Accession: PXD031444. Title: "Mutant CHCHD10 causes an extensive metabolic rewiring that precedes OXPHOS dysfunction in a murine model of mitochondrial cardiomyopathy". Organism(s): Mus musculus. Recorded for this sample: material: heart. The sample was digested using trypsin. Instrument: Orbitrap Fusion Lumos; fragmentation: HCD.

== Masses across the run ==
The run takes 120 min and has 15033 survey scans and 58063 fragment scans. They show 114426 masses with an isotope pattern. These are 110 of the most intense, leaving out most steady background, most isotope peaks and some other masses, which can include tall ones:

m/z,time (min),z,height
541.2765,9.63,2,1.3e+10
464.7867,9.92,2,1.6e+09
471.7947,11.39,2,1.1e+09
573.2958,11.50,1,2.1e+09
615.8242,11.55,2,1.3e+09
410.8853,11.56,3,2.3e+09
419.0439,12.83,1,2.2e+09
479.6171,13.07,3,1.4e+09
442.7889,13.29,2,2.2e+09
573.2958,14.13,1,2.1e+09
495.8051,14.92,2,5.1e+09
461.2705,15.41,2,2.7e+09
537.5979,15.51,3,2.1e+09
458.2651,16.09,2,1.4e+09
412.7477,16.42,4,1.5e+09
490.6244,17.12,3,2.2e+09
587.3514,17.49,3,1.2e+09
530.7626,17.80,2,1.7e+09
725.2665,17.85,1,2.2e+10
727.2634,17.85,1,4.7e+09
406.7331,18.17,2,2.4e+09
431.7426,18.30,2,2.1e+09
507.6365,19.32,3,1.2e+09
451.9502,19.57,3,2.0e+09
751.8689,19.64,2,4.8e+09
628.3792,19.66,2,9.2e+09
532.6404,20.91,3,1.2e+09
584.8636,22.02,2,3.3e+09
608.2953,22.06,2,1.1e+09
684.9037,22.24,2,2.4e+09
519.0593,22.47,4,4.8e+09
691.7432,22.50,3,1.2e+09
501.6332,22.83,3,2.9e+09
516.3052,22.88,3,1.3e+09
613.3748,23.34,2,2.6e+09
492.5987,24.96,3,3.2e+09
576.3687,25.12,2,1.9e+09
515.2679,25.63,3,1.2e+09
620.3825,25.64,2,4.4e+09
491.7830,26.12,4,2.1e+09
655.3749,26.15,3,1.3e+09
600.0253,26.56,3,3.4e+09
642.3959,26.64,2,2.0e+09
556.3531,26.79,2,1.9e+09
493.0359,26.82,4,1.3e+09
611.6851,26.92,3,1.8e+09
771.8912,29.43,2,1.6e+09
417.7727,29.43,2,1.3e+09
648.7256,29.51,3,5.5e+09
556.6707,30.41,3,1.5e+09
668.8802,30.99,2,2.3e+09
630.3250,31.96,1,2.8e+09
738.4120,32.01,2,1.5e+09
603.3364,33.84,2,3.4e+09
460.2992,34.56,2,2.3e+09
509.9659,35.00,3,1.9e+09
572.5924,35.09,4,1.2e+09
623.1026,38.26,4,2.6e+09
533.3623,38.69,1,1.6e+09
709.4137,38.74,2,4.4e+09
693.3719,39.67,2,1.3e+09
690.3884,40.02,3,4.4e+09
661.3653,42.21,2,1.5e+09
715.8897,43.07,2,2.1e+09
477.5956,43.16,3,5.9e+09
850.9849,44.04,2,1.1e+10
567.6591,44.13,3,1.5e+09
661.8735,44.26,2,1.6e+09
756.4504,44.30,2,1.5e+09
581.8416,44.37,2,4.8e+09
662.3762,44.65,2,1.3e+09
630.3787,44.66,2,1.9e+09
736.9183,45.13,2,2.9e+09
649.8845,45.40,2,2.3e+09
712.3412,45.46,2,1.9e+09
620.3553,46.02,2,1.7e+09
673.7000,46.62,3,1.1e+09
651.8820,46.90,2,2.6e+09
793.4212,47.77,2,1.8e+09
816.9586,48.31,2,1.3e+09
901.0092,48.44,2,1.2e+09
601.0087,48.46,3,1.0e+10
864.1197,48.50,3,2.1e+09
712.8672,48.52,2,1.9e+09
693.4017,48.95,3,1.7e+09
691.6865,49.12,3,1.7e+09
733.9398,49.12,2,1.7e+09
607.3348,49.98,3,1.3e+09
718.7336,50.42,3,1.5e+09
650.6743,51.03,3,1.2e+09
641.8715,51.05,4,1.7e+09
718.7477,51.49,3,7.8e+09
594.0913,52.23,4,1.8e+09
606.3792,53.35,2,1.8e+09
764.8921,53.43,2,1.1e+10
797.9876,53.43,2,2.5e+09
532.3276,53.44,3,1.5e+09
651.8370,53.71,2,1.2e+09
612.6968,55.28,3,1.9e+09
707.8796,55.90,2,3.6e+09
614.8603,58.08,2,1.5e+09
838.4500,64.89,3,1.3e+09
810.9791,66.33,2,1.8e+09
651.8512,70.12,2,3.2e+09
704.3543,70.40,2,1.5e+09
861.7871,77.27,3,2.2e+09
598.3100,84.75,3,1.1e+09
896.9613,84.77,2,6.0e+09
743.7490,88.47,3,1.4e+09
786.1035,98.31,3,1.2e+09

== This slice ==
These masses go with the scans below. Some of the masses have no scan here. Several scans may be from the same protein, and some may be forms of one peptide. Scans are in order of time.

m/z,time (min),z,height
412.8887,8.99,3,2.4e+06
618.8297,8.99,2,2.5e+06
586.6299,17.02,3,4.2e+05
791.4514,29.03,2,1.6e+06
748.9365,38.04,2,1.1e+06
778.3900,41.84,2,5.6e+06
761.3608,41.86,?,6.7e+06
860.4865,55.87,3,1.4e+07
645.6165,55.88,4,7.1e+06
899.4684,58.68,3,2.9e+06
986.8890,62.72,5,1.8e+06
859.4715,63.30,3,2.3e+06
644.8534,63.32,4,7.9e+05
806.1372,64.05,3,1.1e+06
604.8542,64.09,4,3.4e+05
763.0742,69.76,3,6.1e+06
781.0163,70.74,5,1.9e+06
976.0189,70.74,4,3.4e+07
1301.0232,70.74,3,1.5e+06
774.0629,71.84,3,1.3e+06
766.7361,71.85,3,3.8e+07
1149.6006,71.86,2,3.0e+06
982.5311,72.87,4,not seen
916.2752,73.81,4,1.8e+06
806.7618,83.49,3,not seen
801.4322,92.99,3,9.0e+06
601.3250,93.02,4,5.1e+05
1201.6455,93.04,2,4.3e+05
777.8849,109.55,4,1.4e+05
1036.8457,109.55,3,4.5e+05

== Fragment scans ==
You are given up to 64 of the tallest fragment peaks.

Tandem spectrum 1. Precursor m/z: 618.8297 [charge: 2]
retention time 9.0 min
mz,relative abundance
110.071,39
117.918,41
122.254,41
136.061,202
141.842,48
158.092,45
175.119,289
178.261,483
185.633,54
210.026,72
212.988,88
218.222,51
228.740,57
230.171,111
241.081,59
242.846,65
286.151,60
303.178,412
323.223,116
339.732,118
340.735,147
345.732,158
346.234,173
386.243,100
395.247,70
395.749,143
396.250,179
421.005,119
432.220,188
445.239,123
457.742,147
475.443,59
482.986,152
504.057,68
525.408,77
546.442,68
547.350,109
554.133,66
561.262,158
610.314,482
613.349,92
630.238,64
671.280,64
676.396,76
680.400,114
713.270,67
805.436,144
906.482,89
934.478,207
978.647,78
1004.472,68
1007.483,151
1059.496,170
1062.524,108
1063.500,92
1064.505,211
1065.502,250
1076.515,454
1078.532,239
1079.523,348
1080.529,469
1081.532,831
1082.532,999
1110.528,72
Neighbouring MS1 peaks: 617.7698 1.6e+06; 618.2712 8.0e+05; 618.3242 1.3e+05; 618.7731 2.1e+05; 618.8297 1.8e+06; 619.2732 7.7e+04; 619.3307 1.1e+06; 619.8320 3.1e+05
Plausible peptides:
* NK(tmtpro)EEEQR, probability 95%
Explained peaks: 158.092 y1-NH3 | 175.119 y1 | 286.151 y2-NH3 | 303.178 y2 | 432.220 y3 | 547.350 b2 | 561.262 y4 | 610.314 p-NH3(2+) | 676.396 b3 | 805.436 b4 | 906.482 a5 | 934.478 b5 | 1062.524 b6

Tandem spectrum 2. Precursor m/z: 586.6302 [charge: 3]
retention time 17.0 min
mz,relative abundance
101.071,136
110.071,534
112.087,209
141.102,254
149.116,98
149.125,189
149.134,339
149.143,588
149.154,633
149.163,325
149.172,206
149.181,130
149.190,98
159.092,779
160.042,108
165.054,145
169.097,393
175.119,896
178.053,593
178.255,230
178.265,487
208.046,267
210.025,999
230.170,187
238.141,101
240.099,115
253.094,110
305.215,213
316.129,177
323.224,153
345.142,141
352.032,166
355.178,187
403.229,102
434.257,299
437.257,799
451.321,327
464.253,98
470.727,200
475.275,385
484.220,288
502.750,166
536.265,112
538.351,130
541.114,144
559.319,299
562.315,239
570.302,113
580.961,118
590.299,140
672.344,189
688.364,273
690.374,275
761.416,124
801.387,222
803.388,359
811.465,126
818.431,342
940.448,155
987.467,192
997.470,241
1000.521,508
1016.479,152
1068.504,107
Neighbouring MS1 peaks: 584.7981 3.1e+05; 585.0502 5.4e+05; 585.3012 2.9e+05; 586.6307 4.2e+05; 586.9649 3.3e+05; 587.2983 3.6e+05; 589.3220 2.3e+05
Plausible peptides:
* (tmtpro)-EQQAGHDEGVLDR, probability 99%
Explained peaks: 101.071 imm(Q) | 110.071 imm(H) | 112.087 imm(R-NH3) | 175.119 y1 | 305.215 whole tag | 403.229 y3 | 434.257 b1 | 470.727 y8(2+) | 559.319 y5 | 562.315 b2 | 688.364 y6 | 690.374 b3 | 761.416 b4 | 803.388 y7 | 818.431 b5 | 940.448 y8 | 997.470 y9 | 1068.504 y10

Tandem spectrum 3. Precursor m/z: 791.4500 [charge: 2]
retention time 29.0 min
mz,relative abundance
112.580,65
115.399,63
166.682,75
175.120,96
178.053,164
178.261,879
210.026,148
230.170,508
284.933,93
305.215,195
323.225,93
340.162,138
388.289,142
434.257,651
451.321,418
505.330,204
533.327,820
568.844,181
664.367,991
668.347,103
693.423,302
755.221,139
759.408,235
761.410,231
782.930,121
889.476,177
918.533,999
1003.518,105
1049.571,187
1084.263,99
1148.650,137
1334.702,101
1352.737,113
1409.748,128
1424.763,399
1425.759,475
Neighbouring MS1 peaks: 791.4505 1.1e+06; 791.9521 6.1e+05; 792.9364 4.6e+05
Plausible peptides:
* (tmtpro)-EVMPQNQK(tmtpro), probability 99%
Explained peaks: 305.215 whole tag | 340.162 internal PQN | 434.257 b1 | 451.321 y1 | 505.330 a2 | 533.327 b2 | 664.367 b3 | 693.423 y3 | 761.410 b4 | 782.930 p-NH3(2+) | 889.476 b5 | 918.533 y5 | 1003.518 b6 | 1049.571 y6 | 1148.650 y7

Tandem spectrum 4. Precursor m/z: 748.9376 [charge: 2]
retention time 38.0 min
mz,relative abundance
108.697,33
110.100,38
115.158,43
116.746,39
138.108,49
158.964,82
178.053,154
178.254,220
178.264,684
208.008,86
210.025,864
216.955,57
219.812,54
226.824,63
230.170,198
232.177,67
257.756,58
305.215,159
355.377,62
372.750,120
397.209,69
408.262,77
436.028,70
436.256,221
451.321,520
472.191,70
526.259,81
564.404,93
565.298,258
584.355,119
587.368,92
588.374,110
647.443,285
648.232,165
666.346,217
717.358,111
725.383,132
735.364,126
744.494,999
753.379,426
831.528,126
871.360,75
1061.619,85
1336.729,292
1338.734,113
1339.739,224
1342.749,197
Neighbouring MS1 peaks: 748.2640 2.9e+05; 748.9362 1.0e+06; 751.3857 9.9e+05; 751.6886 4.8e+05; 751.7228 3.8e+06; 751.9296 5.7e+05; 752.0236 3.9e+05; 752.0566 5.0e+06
Plausible peptides:
* (tmtpro)-METSPPVK(tmtpro), probability 99%
Explained peaks: 305.215 whole tag | 372.750 y4(2+) | 408.262 a1 | 436.256 b1 | 451.321 y1 | 565.298 b2 | 647.443 y3 | 666.346 b3 | 725.383 a4 | 735.364 b4-H2O | 744.494 y4 | 753.379 b4 | 831.528 y5 | 1061.619 y7

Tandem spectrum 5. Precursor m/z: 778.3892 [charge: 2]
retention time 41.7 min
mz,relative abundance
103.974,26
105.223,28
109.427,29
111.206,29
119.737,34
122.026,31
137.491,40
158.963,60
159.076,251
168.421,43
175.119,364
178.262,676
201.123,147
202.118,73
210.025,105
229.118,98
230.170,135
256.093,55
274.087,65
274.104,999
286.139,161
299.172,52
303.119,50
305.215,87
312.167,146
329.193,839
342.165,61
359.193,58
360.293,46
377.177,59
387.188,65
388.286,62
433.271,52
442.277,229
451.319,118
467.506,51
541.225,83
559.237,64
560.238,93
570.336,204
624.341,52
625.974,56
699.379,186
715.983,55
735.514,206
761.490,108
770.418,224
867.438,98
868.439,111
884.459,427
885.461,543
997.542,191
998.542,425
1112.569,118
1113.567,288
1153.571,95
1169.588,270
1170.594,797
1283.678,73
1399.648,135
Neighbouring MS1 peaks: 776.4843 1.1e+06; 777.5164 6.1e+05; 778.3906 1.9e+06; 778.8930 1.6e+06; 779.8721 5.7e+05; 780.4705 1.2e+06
Plausible peptides: unidentified

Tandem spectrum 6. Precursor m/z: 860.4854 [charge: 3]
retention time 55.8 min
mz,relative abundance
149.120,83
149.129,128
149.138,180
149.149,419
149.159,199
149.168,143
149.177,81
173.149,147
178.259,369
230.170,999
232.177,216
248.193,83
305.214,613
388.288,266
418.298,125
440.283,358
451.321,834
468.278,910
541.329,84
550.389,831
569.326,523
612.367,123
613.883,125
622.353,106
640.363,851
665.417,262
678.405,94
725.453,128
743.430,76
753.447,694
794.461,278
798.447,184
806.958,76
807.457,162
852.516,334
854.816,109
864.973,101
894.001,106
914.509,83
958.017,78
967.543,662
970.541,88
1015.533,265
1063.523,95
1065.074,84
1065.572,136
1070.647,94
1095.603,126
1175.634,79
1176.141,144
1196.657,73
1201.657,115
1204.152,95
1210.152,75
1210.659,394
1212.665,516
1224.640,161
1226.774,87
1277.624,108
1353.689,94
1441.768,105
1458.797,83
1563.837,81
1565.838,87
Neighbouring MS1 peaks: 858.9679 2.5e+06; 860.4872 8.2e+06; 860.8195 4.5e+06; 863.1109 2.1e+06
Plausible peptides:
* (tmtpro)-YTALVDQEEK(tmtpro)EDVK(tmtpro), probability 99%
Explained peaks: 305.214 whole tag | 440.283 a1 | 451.321 y1 | 468.278 b1 | 541.329 a2 | 550.389 y2 | 569.326 b2 | 612.367 a3 | 613.883 y5(2+) | 622.353 b3-H2O | 640.363 b3 | 665.417 y3 | 678.405 y6(2+) | 725.453 a4 | 753.447 b4 | 794.461 y4 | 798.447 y8-NH3(2+) | 806.958 y8(2+) | 852.516 b5 | 854.816 p-NH3(3+) | 958.017 b11(2+) | 967.543 b6 | 970.541 y11(2+) | 1015.533 b12(2+) | 1065.074 b13(2+) | 1065.572 b13(2+) 13C | 1095.603 b7 | 1196.657 a8 | 1224.640 b8 | 1353.689 b9

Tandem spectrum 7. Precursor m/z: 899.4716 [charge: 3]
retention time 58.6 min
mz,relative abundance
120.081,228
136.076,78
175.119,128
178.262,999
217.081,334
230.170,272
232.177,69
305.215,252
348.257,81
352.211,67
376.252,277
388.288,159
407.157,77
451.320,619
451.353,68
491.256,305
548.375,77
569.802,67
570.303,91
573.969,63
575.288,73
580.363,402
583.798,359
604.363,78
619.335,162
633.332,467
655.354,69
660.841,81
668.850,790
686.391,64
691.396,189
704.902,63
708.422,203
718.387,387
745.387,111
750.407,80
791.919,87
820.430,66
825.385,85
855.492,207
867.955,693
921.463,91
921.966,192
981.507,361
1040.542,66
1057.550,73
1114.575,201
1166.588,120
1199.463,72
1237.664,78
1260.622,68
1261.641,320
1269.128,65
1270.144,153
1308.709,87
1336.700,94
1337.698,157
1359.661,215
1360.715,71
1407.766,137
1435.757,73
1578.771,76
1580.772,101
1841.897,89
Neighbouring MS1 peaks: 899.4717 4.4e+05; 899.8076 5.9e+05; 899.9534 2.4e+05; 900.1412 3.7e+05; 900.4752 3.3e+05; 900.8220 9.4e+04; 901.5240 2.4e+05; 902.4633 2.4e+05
Plausible peptides:
* (tmtpro)-QNRYDGQVAVFGSDFQEK(tmtpro), probability 99%
Explained peaks: 120.081 imm(F) | 136.076 imm(Y) | 305.215 whole tag | 352.211 b3(2+) | 407.157 internal FGSD | 451.320 y1 | 491.256 b5(2+) | 575.288 b7-NH3(2+) | 580.363 y2 | 583.798 b7(2+) | 633.332 b8(2+) | 668.850 b9(2+) | 686.391 b3-NH3 | 691.396 y3-NH3 | 708.422 y3 | 718.387 b10(2+) | 791.919 b11(2+) | 820.430 b12(2+) | 855.492 y4 | 921.463 b14(2+) | 921.966 b14(2+) 13C | 981.507 b5 | 1057.550 y6 | 1114.575 y7 | 1166.588 b7 | 1261.641 y8 | 1336.700 b9 | 1360.715 y9 | 1407.766 a10 | 1435.757 b10 | 1841.897 b14

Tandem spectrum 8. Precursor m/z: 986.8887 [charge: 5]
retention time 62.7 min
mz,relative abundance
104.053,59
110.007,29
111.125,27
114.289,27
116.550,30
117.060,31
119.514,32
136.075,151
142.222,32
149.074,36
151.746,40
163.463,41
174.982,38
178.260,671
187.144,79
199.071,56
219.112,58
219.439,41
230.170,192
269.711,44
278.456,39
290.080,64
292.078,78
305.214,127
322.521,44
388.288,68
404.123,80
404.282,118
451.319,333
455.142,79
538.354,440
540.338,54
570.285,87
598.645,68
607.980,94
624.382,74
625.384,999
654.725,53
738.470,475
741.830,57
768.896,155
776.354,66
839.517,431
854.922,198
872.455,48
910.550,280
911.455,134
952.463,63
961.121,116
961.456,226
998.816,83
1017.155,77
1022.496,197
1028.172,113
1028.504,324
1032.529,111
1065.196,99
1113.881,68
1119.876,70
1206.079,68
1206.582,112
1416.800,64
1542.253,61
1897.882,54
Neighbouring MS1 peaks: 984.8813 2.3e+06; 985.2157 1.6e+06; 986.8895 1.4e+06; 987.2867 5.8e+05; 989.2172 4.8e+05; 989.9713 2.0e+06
Plausible peptides: none found

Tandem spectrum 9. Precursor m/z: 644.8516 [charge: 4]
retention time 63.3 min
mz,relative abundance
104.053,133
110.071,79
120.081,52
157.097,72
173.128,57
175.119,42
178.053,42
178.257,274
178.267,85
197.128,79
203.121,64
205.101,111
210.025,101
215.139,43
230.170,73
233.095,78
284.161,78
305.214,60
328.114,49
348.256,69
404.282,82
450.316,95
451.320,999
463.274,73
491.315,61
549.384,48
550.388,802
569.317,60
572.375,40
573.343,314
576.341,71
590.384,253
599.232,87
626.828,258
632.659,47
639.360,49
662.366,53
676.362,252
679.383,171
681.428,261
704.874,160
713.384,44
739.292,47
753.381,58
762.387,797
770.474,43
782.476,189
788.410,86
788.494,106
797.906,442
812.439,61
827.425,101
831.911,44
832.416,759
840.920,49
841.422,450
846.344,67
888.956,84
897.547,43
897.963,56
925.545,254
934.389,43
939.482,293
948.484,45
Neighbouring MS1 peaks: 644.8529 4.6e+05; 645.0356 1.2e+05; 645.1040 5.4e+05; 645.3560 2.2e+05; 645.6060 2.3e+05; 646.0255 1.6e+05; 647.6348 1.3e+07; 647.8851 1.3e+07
Plausible peptides:
* (tmtpro)-VSVPTHPDDVGDASLTMVK(tmtpro), probability 99%
Explained peaks: 104.053 imm(M) | 110.071 imm(H) | 157.097 internal VG | 197.128 internal VP | 205.101 internal TM-CO | 215.139 internal LT | 233.095 internal TM | 284.161 internal SVP | 305.214 whole tag | 328.114 internal PDD | 404.282 b1 | 451.320 y1 | 463.274 b6(2+) | 491.315 b2 | 550.388 y2 | 569.317 b8(2+) | 572.375 b3-H2O | 590.384 b3 | 599.232 internal PDDVGD | 626.828 b9(2+) | 676.362 b10(2+) | 681.428 y3 | 704.874 b11(2+) | 753.381 b12-H2O(2+) | 762.387 b12(2+) | 770.474 b5-H2O | 782.476 y4 | 797.906 b13(2+) | 832.416 b14-H2O(2+) | 841.422 b14(2+) | 888.956 b15-H2O(2+) | 897.547 a6 | 897.963 b15(2+) | 925.545 b6 | 939.482 b16-H2O(2+) | 948.484 b16(2+)

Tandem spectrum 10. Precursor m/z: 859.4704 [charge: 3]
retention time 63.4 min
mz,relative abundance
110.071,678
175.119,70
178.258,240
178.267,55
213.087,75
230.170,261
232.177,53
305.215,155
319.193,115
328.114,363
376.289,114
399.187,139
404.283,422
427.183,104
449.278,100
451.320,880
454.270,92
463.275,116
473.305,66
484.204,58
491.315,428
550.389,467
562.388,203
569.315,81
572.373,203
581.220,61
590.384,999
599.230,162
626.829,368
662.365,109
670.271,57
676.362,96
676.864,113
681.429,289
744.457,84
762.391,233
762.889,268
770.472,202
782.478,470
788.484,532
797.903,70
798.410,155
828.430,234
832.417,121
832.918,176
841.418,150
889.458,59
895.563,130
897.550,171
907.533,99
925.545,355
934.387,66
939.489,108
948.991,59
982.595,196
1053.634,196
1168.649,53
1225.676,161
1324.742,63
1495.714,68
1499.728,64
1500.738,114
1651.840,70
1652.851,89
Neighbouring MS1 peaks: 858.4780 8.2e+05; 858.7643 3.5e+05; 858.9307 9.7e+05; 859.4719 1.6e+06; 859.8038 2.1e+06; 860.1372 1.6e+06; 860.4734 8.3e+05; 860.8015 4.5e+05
The same neutral mass as scan 9, at another charge and at about the same time. Recurring here: scan 9's b10(2+), b12(2+), b13(2+), b14(2+), y1, y2, y3 and y4.
Plausible peptides:
* (tmtpro)-VSVPTHPDDVGDASLTMVK(tmtpro), probability 99%
Explained peaks: 110.071 imm(H) | 213.087 internal PD | 305.215 whole tag | 328.114 internal PDD | 376.289 a1 | 404.283 b1 | 427.183 internal PDDV | 451.320 y1 | 454.270 b6-H2O(2+) | 463.275 b6(2+) | 473.305 b2-H2O | 484.204 internal PDDVG | 491.315 b2 | 550.389 y2 | 562.388 a3 | 569.315 b8(2+) | 572.373 b3-H2O | 590.384 b3 | 599.230 internal PDDVGD | 626.829 b9(2+) | 676.362 b10(2+) | 676.864 b10(2+) 13C | 681.429 y3 | 762.391 b12(2+) | 762.889 b12(2+) 13C | 770.472 b5-H2O | 782.478 y4 | 788.484 b5 | 797.903 b13(2+) | 832.417 b14-H2O(2+) | 832.918 b14-H2O(2+) 13C | 841.418 b14(2+) | 895.563 y5 | 897.550 a6 | 907.533 b6-H2O | 925.545 b6 | 939.489 b16-H2O(2+) | 982.595 y6 | 1053.634 y7 | 1168.649 y8 | 1225.676 y9 | 1324.742 y10 | 1651.840 y13 | 1652.851 y13 13C

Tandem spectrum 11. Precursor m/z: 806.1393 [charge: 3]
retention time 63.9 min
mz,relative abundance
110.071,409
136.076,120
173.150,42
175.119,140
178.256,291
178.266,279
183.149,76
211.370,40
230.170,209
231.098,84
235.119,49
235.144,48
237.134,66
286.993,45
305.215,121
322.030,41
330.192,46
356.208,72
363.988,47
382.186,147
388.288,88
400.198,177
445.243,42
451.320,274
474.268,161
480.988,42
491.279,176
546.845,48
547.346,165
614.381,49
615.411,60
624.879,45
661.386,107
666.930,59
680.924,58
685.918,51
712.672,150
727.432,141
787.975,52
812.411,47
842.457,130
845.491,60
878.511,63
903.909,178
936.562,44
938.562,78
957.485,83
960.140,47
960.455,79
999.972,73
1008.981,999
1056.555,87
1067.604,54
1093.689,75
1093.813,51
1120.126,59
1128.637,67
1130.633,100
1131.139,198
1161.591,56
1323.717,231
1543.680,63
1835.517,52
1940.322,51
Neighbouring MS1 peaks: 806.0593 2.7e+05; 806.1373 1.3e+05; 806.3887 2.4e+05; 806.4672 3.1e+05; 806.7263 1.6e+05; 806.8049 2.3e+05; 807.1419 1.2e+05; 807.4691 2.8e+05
Plausible peptides:
* (tmtpro)-AN(deam)VAK(tmtpro)PGLVDDFEK(tmtpro), probability 98%
Explained peaks: 305.215 whole tag | 451.320 y1 | 491.279 b2 | 547.346 b5(2+) | 661.386 b4 | 680.924 b8(2+) | 727.432 y3 | 787.975 b10(2+) | 842.457 y4 | 845.491 b11(2+) | 878.511 y10(2+) | 957.485 y5 | 1056.555 y6 | 1093.689 b5 | 1323.717 y9

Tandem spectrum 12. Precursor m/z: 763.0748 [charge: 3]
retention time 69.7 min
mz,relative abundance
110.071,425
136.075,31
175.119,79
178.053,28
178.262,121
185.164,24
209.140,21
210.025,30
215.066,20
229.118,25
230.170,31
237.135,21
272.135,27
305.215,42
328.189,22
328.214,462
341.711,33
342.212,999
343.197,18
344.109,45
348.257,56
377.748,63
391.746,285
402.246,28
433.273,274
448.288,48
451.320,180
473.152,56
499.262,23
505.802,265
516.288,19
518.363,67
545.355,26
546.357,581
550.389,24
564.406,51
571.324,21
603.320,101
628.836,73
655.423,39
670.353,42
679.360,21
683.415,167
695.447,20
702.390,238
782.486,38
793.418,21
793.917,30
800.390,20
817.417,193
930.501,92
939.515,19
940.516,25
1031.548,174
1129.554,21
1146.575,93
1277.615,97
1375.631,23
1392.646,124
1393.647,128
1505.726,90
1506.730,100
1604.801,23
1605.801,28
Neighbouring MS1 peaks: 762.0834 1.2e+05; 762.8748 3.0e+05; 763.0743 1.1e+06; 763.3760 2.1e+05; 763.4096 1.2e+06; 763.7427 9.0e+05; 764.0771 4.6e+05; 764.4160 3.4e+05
Plausible peptides:
* (tmtpro)-QIHVIDMDTIDVSNLNR, probability 99%
Explained peaks: 110.071 imm(H) | 175.119 y1 | 209.140 internal HV-CO | 229.118 internal ID | 237.135 internal HV | 272.135 y2-NH3 | 305.215 whole tag | 328.189 internal VID | 342.212 b3(2+) | 391.746 b4(2+) | 402.246 y3 | 433.273 b1 | 448.288 b5(2+) | 499.262 y4-NH3 | 505.802 b6(2+) | 516.288 y4 | 518.363 a2 | 546.357 b2 | 571.324 b7(2+) | 603.320 y5 | 628.836 b8(2+) | 655.423 a3 | 670.353 b9-H2O(2+) | 679.360 b9(2+) | 683.415 b3 | 702.390 y6 | 782.486 b4 | 793.418 b11(2+) | 793.917 b11(2+) 13C | 800.390 y7-NH3 | 817.417 y7 | 930.501 y8 | 1031.548 y9 | 1129.554 y10-NH3 | 1146.575 y10 | 1277.615 y11 | 1392.646 y12 | 1393.647 y12 13C | 1505.726 y13 | 1506.730 y13 13C | 1604.801 y14 | 1605.801 y14 13C

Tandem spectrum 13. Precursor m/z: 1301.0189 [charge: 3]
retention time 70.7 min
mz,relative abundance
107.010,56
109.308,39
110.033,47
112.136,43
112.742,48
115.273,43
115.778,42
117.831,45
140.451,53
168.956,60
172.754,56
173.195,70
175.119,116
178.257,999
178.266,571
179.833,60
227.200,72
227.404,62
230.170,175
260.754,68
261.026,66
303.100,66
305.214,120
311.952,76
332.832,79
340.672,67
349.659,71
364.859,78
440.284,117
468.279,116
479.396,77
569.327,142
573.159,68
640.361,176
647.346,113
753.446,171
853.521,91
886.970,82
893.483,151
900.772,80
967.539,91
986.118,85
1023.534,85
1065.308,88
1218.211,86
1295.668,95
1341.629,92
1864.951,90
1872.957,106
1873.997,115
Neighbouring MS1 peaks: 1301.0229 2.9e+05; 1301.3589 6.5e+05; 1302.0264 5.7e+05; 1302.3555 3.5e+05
Compared with scan 6, this peptide measures about 1321.60 Da heavier. Recurring here: that scan's b1, b2, b3, b4 and b6.
Plausible peptides:
* (tmtpro)-YTALVDQEEK(tmtpro)EDVK(tmtpro)SC(cam)AEFVSGSQLR, probability 90%
Explained peaks: 175.119 y1 | 305.214 whole tag | 440.284 a1 | 468.279 b1 | 569.327 b2 | 640.361 b3 | 647.346 y6 | 753.446 b4 | 886.970 y13(2+) | 893.483 y8 | 967.539 b6

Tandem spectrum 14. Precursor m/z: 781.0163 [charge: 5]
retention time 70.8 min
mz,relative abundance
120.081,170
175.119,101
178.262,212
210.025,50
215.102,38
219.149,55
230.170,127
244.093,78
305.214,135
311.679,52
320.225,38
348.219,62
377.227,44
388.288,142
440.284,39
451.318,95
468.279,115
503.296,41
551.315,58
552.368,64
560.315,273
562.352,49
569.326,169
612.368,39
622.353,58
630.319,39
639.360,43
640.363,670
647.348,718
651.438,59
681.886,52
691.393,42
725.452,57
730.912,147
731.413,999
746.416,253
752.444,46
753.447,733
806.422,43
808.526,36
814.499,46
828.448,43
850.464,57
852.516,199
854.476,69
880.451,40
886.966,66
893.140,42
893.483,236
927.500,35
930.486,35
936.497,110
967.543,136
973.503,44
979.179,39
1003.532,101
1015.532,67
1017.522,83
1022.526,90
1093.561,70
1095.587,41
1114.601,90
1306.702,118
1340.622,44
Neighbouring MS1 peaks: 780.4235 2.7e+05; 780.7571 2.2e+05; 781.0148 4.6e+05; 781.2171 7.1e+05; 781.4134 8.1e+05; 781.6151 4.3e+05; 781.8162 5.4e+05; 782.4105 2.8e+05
The same neutral mass as scan 13, at another charge and at about the same time. Recurring here: scan 13's b2, b3, b4, b6, y1, y6, y8 and y13(2+).
Plausible peptides:
* (tmtpro)-YTALVDQEEK(tmtpro)EDVK(tmtpro)SC(cam)AEFVSGSQLR, probability 99%
Explained peaks: 120.081 imm(F) | 175.119 y1 | 215.102 internal VD | 244.093 internal DQ | 305.214 whole tag | 440.284 a1 | 468.279 b1 | 503.296 y4 | 551.315 b2-H2O | 560.315 y5 | 562.352 internal EK(tmtpro) | 569.326 b2 | 612.368 a3 | 622.353 b3-H2O | 630.319 y6-NH3 | 640.363 b3 | 647.348 y6 | 691.393 internal EEK(tmtpro) | 725.452 a4 | 746.416 y7 | 753.447 b4 | 806.422 internal EK(tmtpro)ED | 852.516 b5 | 854.476 b14(3+) | 886.966 y13(2+) | 893.140 y18(3+) | 893.483 y8 | 927.500 y14-H2O(2+) | 936.497 y14(2+) | 967.543 b6 | 1003.532 b18(3+) | 1015.532 b12(2+) | 1022.526 y9 | 1093.561 y10 | 1340.622 y12

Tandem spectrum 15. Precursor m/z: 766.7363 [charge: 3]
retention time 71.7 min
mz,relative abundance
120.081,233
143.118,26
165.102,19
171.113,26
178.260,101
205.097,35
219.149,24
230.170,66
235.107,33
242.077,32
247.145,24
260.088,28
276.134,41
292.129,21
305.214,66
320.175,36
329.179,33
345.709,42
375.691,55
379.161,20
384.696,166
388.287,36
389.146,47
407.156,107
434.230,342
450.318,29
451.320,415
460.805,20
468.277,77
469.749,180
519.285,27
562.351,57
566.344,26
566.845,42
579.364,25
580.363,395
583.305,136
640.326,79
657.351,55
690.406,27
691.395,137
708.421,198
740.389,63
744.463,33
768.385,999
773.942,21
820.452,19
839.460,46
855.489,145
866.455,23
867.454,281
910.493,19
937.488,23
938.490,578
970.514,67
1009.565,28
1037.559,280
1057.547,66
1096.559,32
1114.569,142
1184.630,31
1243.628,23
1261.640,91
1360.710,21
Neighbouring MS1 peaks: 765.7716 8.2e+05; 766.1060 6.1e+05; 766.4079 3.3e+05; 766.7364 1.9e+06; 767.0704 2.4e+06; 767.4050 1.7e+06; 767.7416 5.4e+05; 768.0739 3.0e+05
Against scan 7, the neutral mass is about 398.21 Da lighter. The peaks in common include scan 7's y1, y2, y3, y4, y6, y7, y8 and y9. Moved by the same mass: that scan's b5 to 583.305 (b2 here), b7 to 768.385 (b4 here), b9 to 938.490 (b6 here), b10 to 1037.559 (b7 here).
Plausible peptides:
* (tmtpro)-YDGQVAVFGSDFQEK(tmtpro), probability 99%
Explained peaks: 120.081 imm(F) | 143.118 internal VA-CO | 171.113 internal VA | 205.097 internal FG | 219.149 internal VF-CO | 242.077 internal GSD-H2O | 247.145 internal VF | 260.088 internal GSD | 276.134 internal FQ | 292.129 internal FGS | 305.214 whole tag | 345.709 y3-H2O(2+) | 407.156 internal FGSD | 451.320 y1 | 468.277 b1 | 562.351 y2-H2O | 580.363 y2 | 583.305 b2 | 640.326 b3 | 690.406 y3-H2O | 691.395 y3-NH3 | 708.421 y3 | 740.389 a4 | 768.385 b4 | 839.460 a5 | 855.489 y4 | 867.454 b5 | 910.493 a6 | 938.490 b6 | 970.514 y5 | 1009.565 a7 | 1037.559 b7 | 1057.547 y6 | 1096.559 y7-H2O | 1114.569 y7 | 1184.630 b8 | 1243.628 y8-H2O | 1261.640 y8 | 1360.710 y9

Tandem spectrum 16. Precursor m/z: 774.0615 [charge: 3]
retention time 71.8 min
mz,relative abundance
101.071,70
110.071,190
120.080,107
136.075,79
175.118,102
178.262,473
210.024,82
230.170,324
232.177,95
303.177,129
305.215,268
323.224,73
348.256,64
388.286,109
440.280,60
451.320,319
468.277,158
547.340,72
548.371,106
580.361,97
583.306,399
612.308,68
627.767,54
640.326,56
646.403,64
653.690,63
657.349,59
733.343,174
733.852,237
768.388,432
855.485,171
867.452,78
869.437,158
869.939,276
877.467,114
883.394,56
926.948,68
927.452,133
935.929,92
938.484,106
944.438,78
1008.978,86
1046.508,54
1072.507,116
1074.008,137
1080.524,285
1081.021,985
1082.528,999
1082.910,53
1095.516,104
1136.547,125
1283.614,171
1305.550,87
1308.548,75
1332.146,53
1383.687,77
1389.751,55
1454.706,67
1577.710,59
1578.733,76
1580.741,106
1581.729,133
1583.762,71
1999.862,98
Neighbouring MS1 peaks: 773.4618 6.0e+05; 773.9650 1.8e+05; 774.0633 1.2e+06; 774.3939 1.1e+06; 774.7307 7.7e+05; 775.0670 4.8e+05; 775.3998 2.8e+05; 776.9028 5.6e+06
Relative to scan 15, this peptide measures about 21.98 Da heavier. Shared peaks include that scan's b2, b3, b4, b5, b6, y1, y2 and y4. Shifted by that mass: that scan's y7 to 1136.547, y8 to 1283.614.
Plausible peptides:
* (tmtpro)-YDGQVAVFGSDFQEK(tmtpro) + a sodium ion in place of a proton (+21.982 Da) (site open), probability 90%
Explained peaks: 101.071 imm(Q) | 120.080 imm(F) | 136.075 imm(Y) | 305.215 whole tag | 440.280 a1 | 451.320 y1 | 468.277 b1 | 580.361 y2 | 583.306 b2 | 640.326 b3 | 768.388 b4 | 855.485 y4 | 867.452 b5 | 869.437 y13(2+) | 869.939 y13(2+) 13C | 926.948 y14(2+) | 927.452 y14(2+) 13C | 938.484 b6 | 1136.547 y7 | 1283.614 y8

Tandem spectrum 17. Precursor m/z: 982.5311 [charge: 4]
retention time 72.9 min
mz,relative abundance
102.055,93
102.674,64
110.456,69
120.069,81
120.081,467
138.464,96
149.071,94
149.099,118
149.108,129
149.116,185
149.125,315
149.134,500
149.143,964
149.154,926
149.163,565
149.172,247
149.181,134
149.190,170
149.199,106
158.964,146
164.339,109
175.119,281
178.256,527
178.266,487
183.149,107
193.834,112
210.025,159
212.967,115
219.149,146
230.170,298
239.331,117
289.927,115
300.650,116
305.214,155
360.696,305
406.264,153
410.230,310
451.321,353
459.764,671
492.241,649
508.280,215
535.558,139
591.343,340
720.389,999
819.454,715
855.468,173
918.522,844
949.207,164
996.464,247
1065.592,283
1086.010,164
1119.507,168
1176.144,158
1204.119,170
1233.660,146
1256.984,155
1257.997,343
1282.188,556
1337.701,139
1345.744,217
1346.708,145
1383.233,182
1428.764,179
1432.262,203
Plausible peptides:
* (tmtpro)-TGQEVVFVAEPDNK(tmtpro)NVYK(tmtpro)FELDTSER, probability 99%
Explained peaks: 102.055 imm(E) | 120.081 imm(F) | 175.119 y1 | 305.214 whole tag | 406.264 b1 | 492.241 y4 | 591.343 b3 | 720.389 b4 | 819.454 b5 | 918.522 b6 | 996.464 y8 | 1065.592 b7 | 1176.144 y14(2+) | 1233.660 y15(2+) | 1282.188 y16(2+) | 1337.701 y17-H2O(2+) | 1346.708 y17(2+) | 1428.764 y9

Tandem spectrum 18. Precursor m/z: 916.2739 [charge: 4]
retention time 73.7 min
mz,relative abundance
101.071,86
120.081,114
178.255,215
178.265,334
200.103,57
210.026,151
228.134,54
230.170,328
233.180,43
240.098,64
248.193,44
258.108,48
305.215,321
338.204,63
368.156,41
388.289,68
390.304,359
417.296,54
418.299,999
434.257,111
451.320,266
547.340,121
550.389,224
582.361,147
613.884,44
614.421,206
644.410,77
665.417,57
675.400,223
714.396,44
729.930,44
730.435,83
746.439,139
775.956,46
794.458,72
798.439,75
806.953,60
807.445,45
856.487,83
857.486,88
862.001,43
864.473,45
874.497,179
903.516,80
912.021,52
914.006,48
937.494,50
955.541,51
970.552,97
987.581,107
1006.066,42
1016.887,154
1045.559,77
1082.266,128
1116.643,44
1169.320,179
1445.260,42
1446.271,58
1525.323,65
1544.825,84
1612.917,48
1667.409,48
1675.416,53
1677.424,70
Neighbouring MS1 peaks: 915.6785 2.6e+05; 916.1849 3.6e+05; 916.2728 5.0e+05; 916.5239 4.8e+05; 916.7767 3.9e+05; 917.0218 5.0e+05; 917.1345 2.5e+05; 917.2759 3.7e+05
Relative to scan 6, this peptide measures about 1082.63 Da heavier. The peaks in common include that scan's y1, y2, y3, y4, y5(2+), y8(2+) and y11(2+).
Plausible peptides:
* (tmtpro)-IPVPEDK(tmtpro)YTALVDQEEK(tmtpro)EDVK(tmtpro), probability 99%
Explained peaks: 101.071 imm(Q) | 240.098 internal QE-H2O | 258.108 internal QE | 305.215 whole tag | 390.304 a1 | 418.299 b1 | 451.320 y1 | 550.389 y2 | 613.884 y5(2+) | 614.421 b3 | 665.417 y3 | 775.956 b8(2+) | 794.458 y4 | 798.439 y8-NH3(2+) | 806.953 y8(2+) | 862.001 b10(2+) | 864.473 y9(2+) | 912.021 p-NH3(4+) | 914.006 y10(2+) | 937.494 internal PEDK(tmtpro)Y | 955.541 b6 | 970.552 y11(2+) | 1006.066 y12(2+) | 1016.887 y18(3+) | 1082.266 y20(3+) | 1612.917 y8

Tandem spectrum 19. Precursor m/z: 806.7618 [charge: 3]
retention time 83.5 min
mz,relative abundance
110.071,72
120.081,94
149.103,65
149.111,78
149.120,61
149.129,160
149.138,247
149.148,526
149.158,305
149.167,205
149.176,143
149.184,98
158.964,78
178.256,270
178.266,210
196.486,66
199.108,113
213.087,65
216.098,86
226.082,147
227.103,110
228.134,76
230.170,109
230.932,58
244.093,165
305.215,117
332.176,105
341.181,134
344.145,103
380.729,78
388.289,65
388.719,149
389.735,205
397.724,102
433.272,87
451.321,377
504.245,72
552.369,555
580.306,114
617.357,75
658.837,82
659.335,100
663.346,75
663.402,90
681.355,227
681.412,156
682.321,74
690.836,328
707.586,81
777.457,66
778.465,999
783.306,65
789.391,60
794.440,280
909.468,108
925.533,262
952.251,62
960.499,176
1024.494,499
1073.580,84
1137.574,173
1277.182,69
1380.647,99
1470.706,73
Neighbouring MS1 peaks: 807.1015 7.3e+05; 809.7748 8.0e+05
Plausible peptides:
* (tmtpro)-QM(ox)TIDDLNEIFPETK(tmtpro), probability 99%
Explained peaks: 120.081 imm(F) | 199.108 internal PE-CO | 216.098 internal NE-CO | 226.082 internal NE-H2O | 227.103 internal PE | 228.134 internal LN | 244.093 internal NE | 305.215 whole tag | 344.145 internal IDD | 380.729 y4-H2O(2+) | 389.735 y4(2+) | 433.272 b1 | 451.321 y1 | 504.245 internal NEIF | 552.369 y2 | 580.306 b2 | 617.357 b3-CH4SO | 663.346 b3-H2O | 663.402 y3-H2O | 681.355 b3 | 681.412 y3 | 778.465 y4 | 794.440 b4 | 909.468 b5 | 925.533 y5 | 960.499 b6-CH4SO | 1024.494 b6 | 1073.580 b7-CH4SO | 1137.574 b7 | 1380.647 b9

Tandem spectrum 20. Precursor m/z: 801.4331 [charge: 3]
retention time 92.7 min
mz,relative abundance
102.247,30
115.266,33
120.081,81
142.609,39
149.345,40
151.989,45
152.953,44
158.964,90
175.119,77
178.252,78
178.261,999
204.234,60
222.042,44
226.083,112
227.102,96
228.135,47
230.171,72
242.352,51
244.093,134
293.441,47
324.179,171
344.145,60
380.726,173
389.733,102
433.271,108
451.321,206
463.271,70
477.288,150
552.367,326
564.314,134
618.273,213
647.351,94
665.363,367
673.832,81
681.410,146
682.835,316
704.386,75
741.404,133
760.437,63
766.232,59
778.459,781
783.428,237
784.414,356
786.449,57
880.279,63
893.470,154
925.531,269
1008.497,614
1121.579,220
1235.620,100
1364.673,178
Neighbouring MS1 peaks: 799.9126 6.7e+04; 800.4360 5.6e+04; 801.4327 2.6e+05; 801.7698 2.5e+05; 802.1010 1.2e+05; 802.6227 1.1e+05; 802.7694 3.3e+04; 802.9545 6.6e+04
Relative to scan 19, the neutral mass is about 15.99 Da lighter. The peaks in common include that scan's b1, y1, y2, y3, y4(2+) and y5. Moved by the same mass: scan 19's b2 to 564.314, b3 to 665.363, b4 to 778.459, b5 to 893.470, b6 to 1008.497.
Plausible peptides:
* (tmtpro)-QMTIDDLNEIFPETK(tmtpro), probability 99%
Explained peaks: 120.081 imm(F) | 226.083 internal NE-H2O | 227.102 internal PE | 228.135 internal LN | 244.093 internal NE | 344.145 internal IDD | 380.726 y4-H2O(2+) | 389.733 y4(2+) | 433.271 b1 | 451.321 y1 | 463.271 y5(2+) | 552.367 y2 | 564.314 b2 | 647.351 b3-H2O | 665.363 b3 | 681.410 y3 | 760.437 b4-H2O | 778.459 b4 | 893.470 b5 | 925.531 y5 | 1008.497 b6 | 1121.579 b7 | 1235.620 b8 | 1364.673 b9

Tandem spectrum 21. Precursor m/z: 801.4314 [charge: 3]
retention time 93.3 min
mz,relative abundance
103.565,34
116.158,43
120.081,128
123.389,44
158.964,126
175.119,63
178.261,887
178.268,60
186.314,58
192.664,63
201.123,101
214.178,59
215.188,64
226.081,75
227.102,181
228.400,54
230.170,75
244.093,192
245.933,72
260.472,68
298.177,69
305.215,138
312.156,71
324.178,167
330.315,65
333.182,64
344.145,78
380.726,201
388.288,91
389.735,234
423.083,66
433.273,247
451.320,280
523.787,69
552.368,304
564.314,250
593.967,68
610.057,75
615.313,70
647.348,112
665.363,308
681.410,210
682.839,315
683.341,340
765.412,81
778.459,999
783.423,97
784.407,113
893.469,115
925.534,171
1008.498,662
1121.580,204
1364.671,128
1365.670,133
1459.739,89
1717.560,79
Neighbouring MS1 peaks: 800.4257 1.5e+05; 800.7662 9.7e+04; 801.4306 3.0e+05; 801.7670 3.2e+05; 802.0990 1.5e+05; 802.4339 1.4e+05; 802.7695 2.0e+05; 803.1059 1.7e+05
Same precursor as scan 20. Shared peaks include scan 20's b6, b7, b9, y1, y2, y3, y4(2+) and y5.
Plausible peptides:
* (tmtpro)-QMTIDDLNEIFPETK(tmtpro), probability 99%
Explained peaks: 120.081 imm(F) | 226.081 internal NE-H2O | 227.102 internal PE | 244.093 internal NE | 305.215 whole tag | 344.145 internal IDD | 380.726 y4-H2O(2+) | 389.735 y4(2+) | 433.273 b1 | 451.320 y1 | 552.368 y2 | 564.314 b2 | 647.348 b3-H2O | 665.363 b3 | 681.410 y3 | 893.469 b5 | 925.534 y5 | 1008.498 b6 | 1121.580 b7 | 1364.671 b9 | 1365.670 b9 13C | 1459.739 b10-H2O

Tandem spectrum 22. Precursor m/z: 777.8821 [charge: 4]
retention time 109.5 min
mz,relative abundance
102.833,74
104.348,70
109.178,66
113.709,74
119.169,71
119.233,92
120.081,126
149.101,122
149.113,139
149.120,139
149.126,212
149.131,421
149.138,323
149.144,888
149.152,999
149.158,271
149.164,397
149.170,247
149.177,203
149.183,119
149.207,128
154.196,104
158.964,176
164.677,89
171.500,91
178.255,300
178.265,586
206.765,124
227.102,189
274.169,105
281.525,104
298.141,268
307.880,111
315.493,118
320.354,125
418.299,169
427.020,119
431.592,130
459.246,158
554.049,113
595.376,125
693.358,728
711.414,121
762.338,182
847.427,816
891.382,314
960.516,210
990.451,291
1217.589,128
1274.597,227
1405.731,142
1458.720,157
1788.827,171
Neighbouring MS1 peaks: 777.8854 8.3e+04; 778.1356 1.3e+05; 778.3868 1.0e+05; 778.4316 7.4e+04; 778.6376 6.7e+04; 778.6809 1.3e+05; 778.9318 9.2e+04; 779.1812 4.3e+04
Plausible peptides:
* (tmtpro)-IC(cam)DPGLTSFEPEALGNLVEGMDFHR, probability 90%
Explained peaks: 120.081 imm(F) | 298.141 internal PEA | 418.299 b1 | 459.246 y3 | 693.358 b3 | 762.338 y6 | 847.427 b5 | 891.382 y7 | 960.516 b6 | 990.451 y8 | 1274.597 y11 | 1458.720 y13

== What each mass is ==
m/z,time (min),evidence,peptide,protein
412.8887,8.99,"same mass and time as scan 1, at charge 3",NK(tmtpro)EEEQR,Opa3
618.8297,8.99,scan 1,NK(tmtpro)EEEQR,Opa3
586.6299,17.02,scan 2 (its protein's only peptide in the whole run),(tmtpro)-EQQAGHDEGVLDR,Bmpr2 (rests on one peptide)
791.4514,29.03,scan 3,(tmtpro)-EVMPQNQK(tmtpro),Atp5pd
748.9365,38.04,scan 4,(tmtpro)-METSPPVK(tmtpro),Vcan
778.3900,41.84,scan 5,unassigned,-
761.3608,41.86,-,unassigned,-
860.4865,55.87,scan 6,(tmtpro)-YTALVDQEEK(tmtpro)EDVK(tmtpro),Atp5pd
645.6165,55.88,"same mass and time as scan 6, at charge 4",(tmtpro)-YTALVDQEEK(tmtpro)EDVK(tmtpro),Atp5pd
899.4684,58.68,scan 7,(tmtpro)-QNRYDGQVAVFGSDFQEK(tmtpro),Uba1
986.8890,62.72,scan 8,unassigned,-
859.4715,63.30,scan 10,(tmtpro)-VSVPTHPDDVGDASLTMVK(tmtpro),Vcan
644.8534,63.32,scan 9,(tmtpro)-VSVPTHPDDVGDASLTMVK(tmtpro),Vcan
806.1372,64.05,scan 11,(tmtpro)-AN(deam)VAK(tmtpro)PGLVDDFEK(tmtpro),Atp5pd
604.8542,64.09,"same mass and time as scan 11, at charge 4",(tmtpro)-AN(deam)VAK(tmtpro)PGLVDDFEK(tmtpro),Atp5pd
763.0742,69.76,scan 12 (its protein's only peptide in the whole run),(tmtpro)-QIHVIDMDTIDVSNLNR,Uba3 (rests on one peptide)
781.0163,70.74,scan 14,(tmtpro)-YTALVDQEEK(tmtpro)EDVK(tmtpro)SC(cam)AEFVSGSQLR,Atp5pd
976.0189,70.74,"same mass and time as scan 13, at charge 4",(tmtpro)-YTALVDQEEK(tmtpro)EDVK(tmtpro)SC(cam)AEFVSGSQLR,Atp5pd
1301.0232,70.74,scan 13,(tmtpro)-YTALVDQEEK(tmtpro)EDVK(tmtpro)SC(cam)AEFVSGSQLR,Atp5pd
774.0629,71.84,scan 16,(tmtpro)-YDGQVAVFGSDFQEK(tmtpro) with a sodium ion in place of a proton (+21.982 Da) (unlocalised),Uba1
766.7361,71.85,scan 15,(tmtpro)-YDGQVAVFGSDFQEK(tmtpro),Uba1
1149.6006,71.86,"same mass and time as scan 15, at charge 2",(tmtpro)-YDGQVAVFGSDFQEK(tmtpro),Uba1
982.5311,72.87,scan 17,(tmtpro)-TGQEVVFVAEPDNK(tmtpro)NVYK(tmtpro)FELDTSER,Rpn2
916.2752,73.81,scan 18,(tmtpro)-IPVPEDK(tmtpro)YTALVDQEEK(tmtpro)EDVK(tmtpro),Atp5pd
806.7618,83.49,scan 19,(tmtpro)-QM(ox)TIDDLNEIFPETK(tmtpro),Atp5pd
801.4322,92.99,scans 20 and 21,(tmtpro)-QMTIDDLNEIFPETK(tmtpro),Atp5pd
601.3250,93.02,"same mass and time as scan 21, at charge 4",(tmtpro)-QMTIDDLNEIFPETK(tmtpro),Atp5pd
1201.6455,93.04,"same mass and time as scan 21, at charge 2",(tmtpro)-QMTIDDLNEIFPETK(tmtpro),Atp5pd
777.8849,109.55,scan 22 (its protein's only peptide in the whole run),(tmtpro)-IC(cam)DPGLTSFEPEALGNLVEGMDFHR,Camk2b (rests on one peptide)
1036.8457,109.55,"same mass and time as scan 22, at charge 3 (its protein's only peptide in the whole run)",(tmtpro)-IC(cam)DPGLTSFEPEALGNLVEGMDFHR,Camk2b (rests on one peptide)

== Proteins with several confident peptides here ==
- Scans 3, 6, 11, 13, 14, 18, 19, 20 and 21: 6 peptides of ATP synthase peripheral stalk subunit d, mitochondrial (Atp5pd, Q9DCX2). These scans cover residues 18-25, 59-72, 79-111 and 130-144 of its 161 residues.
- Scans 4, 9 and 10: 2 peptides of Versican core protein (Vcan, Q62059). These scans cover residues 26-33 and 101-119 of its 3357 residues.
- Scans 7, 15 and 16: 2 peptides of Ubiquitin-like modifier-activating enzyme 1 (Uba1, Q02053). These scans cover residues 448-465 of its 1058 residues.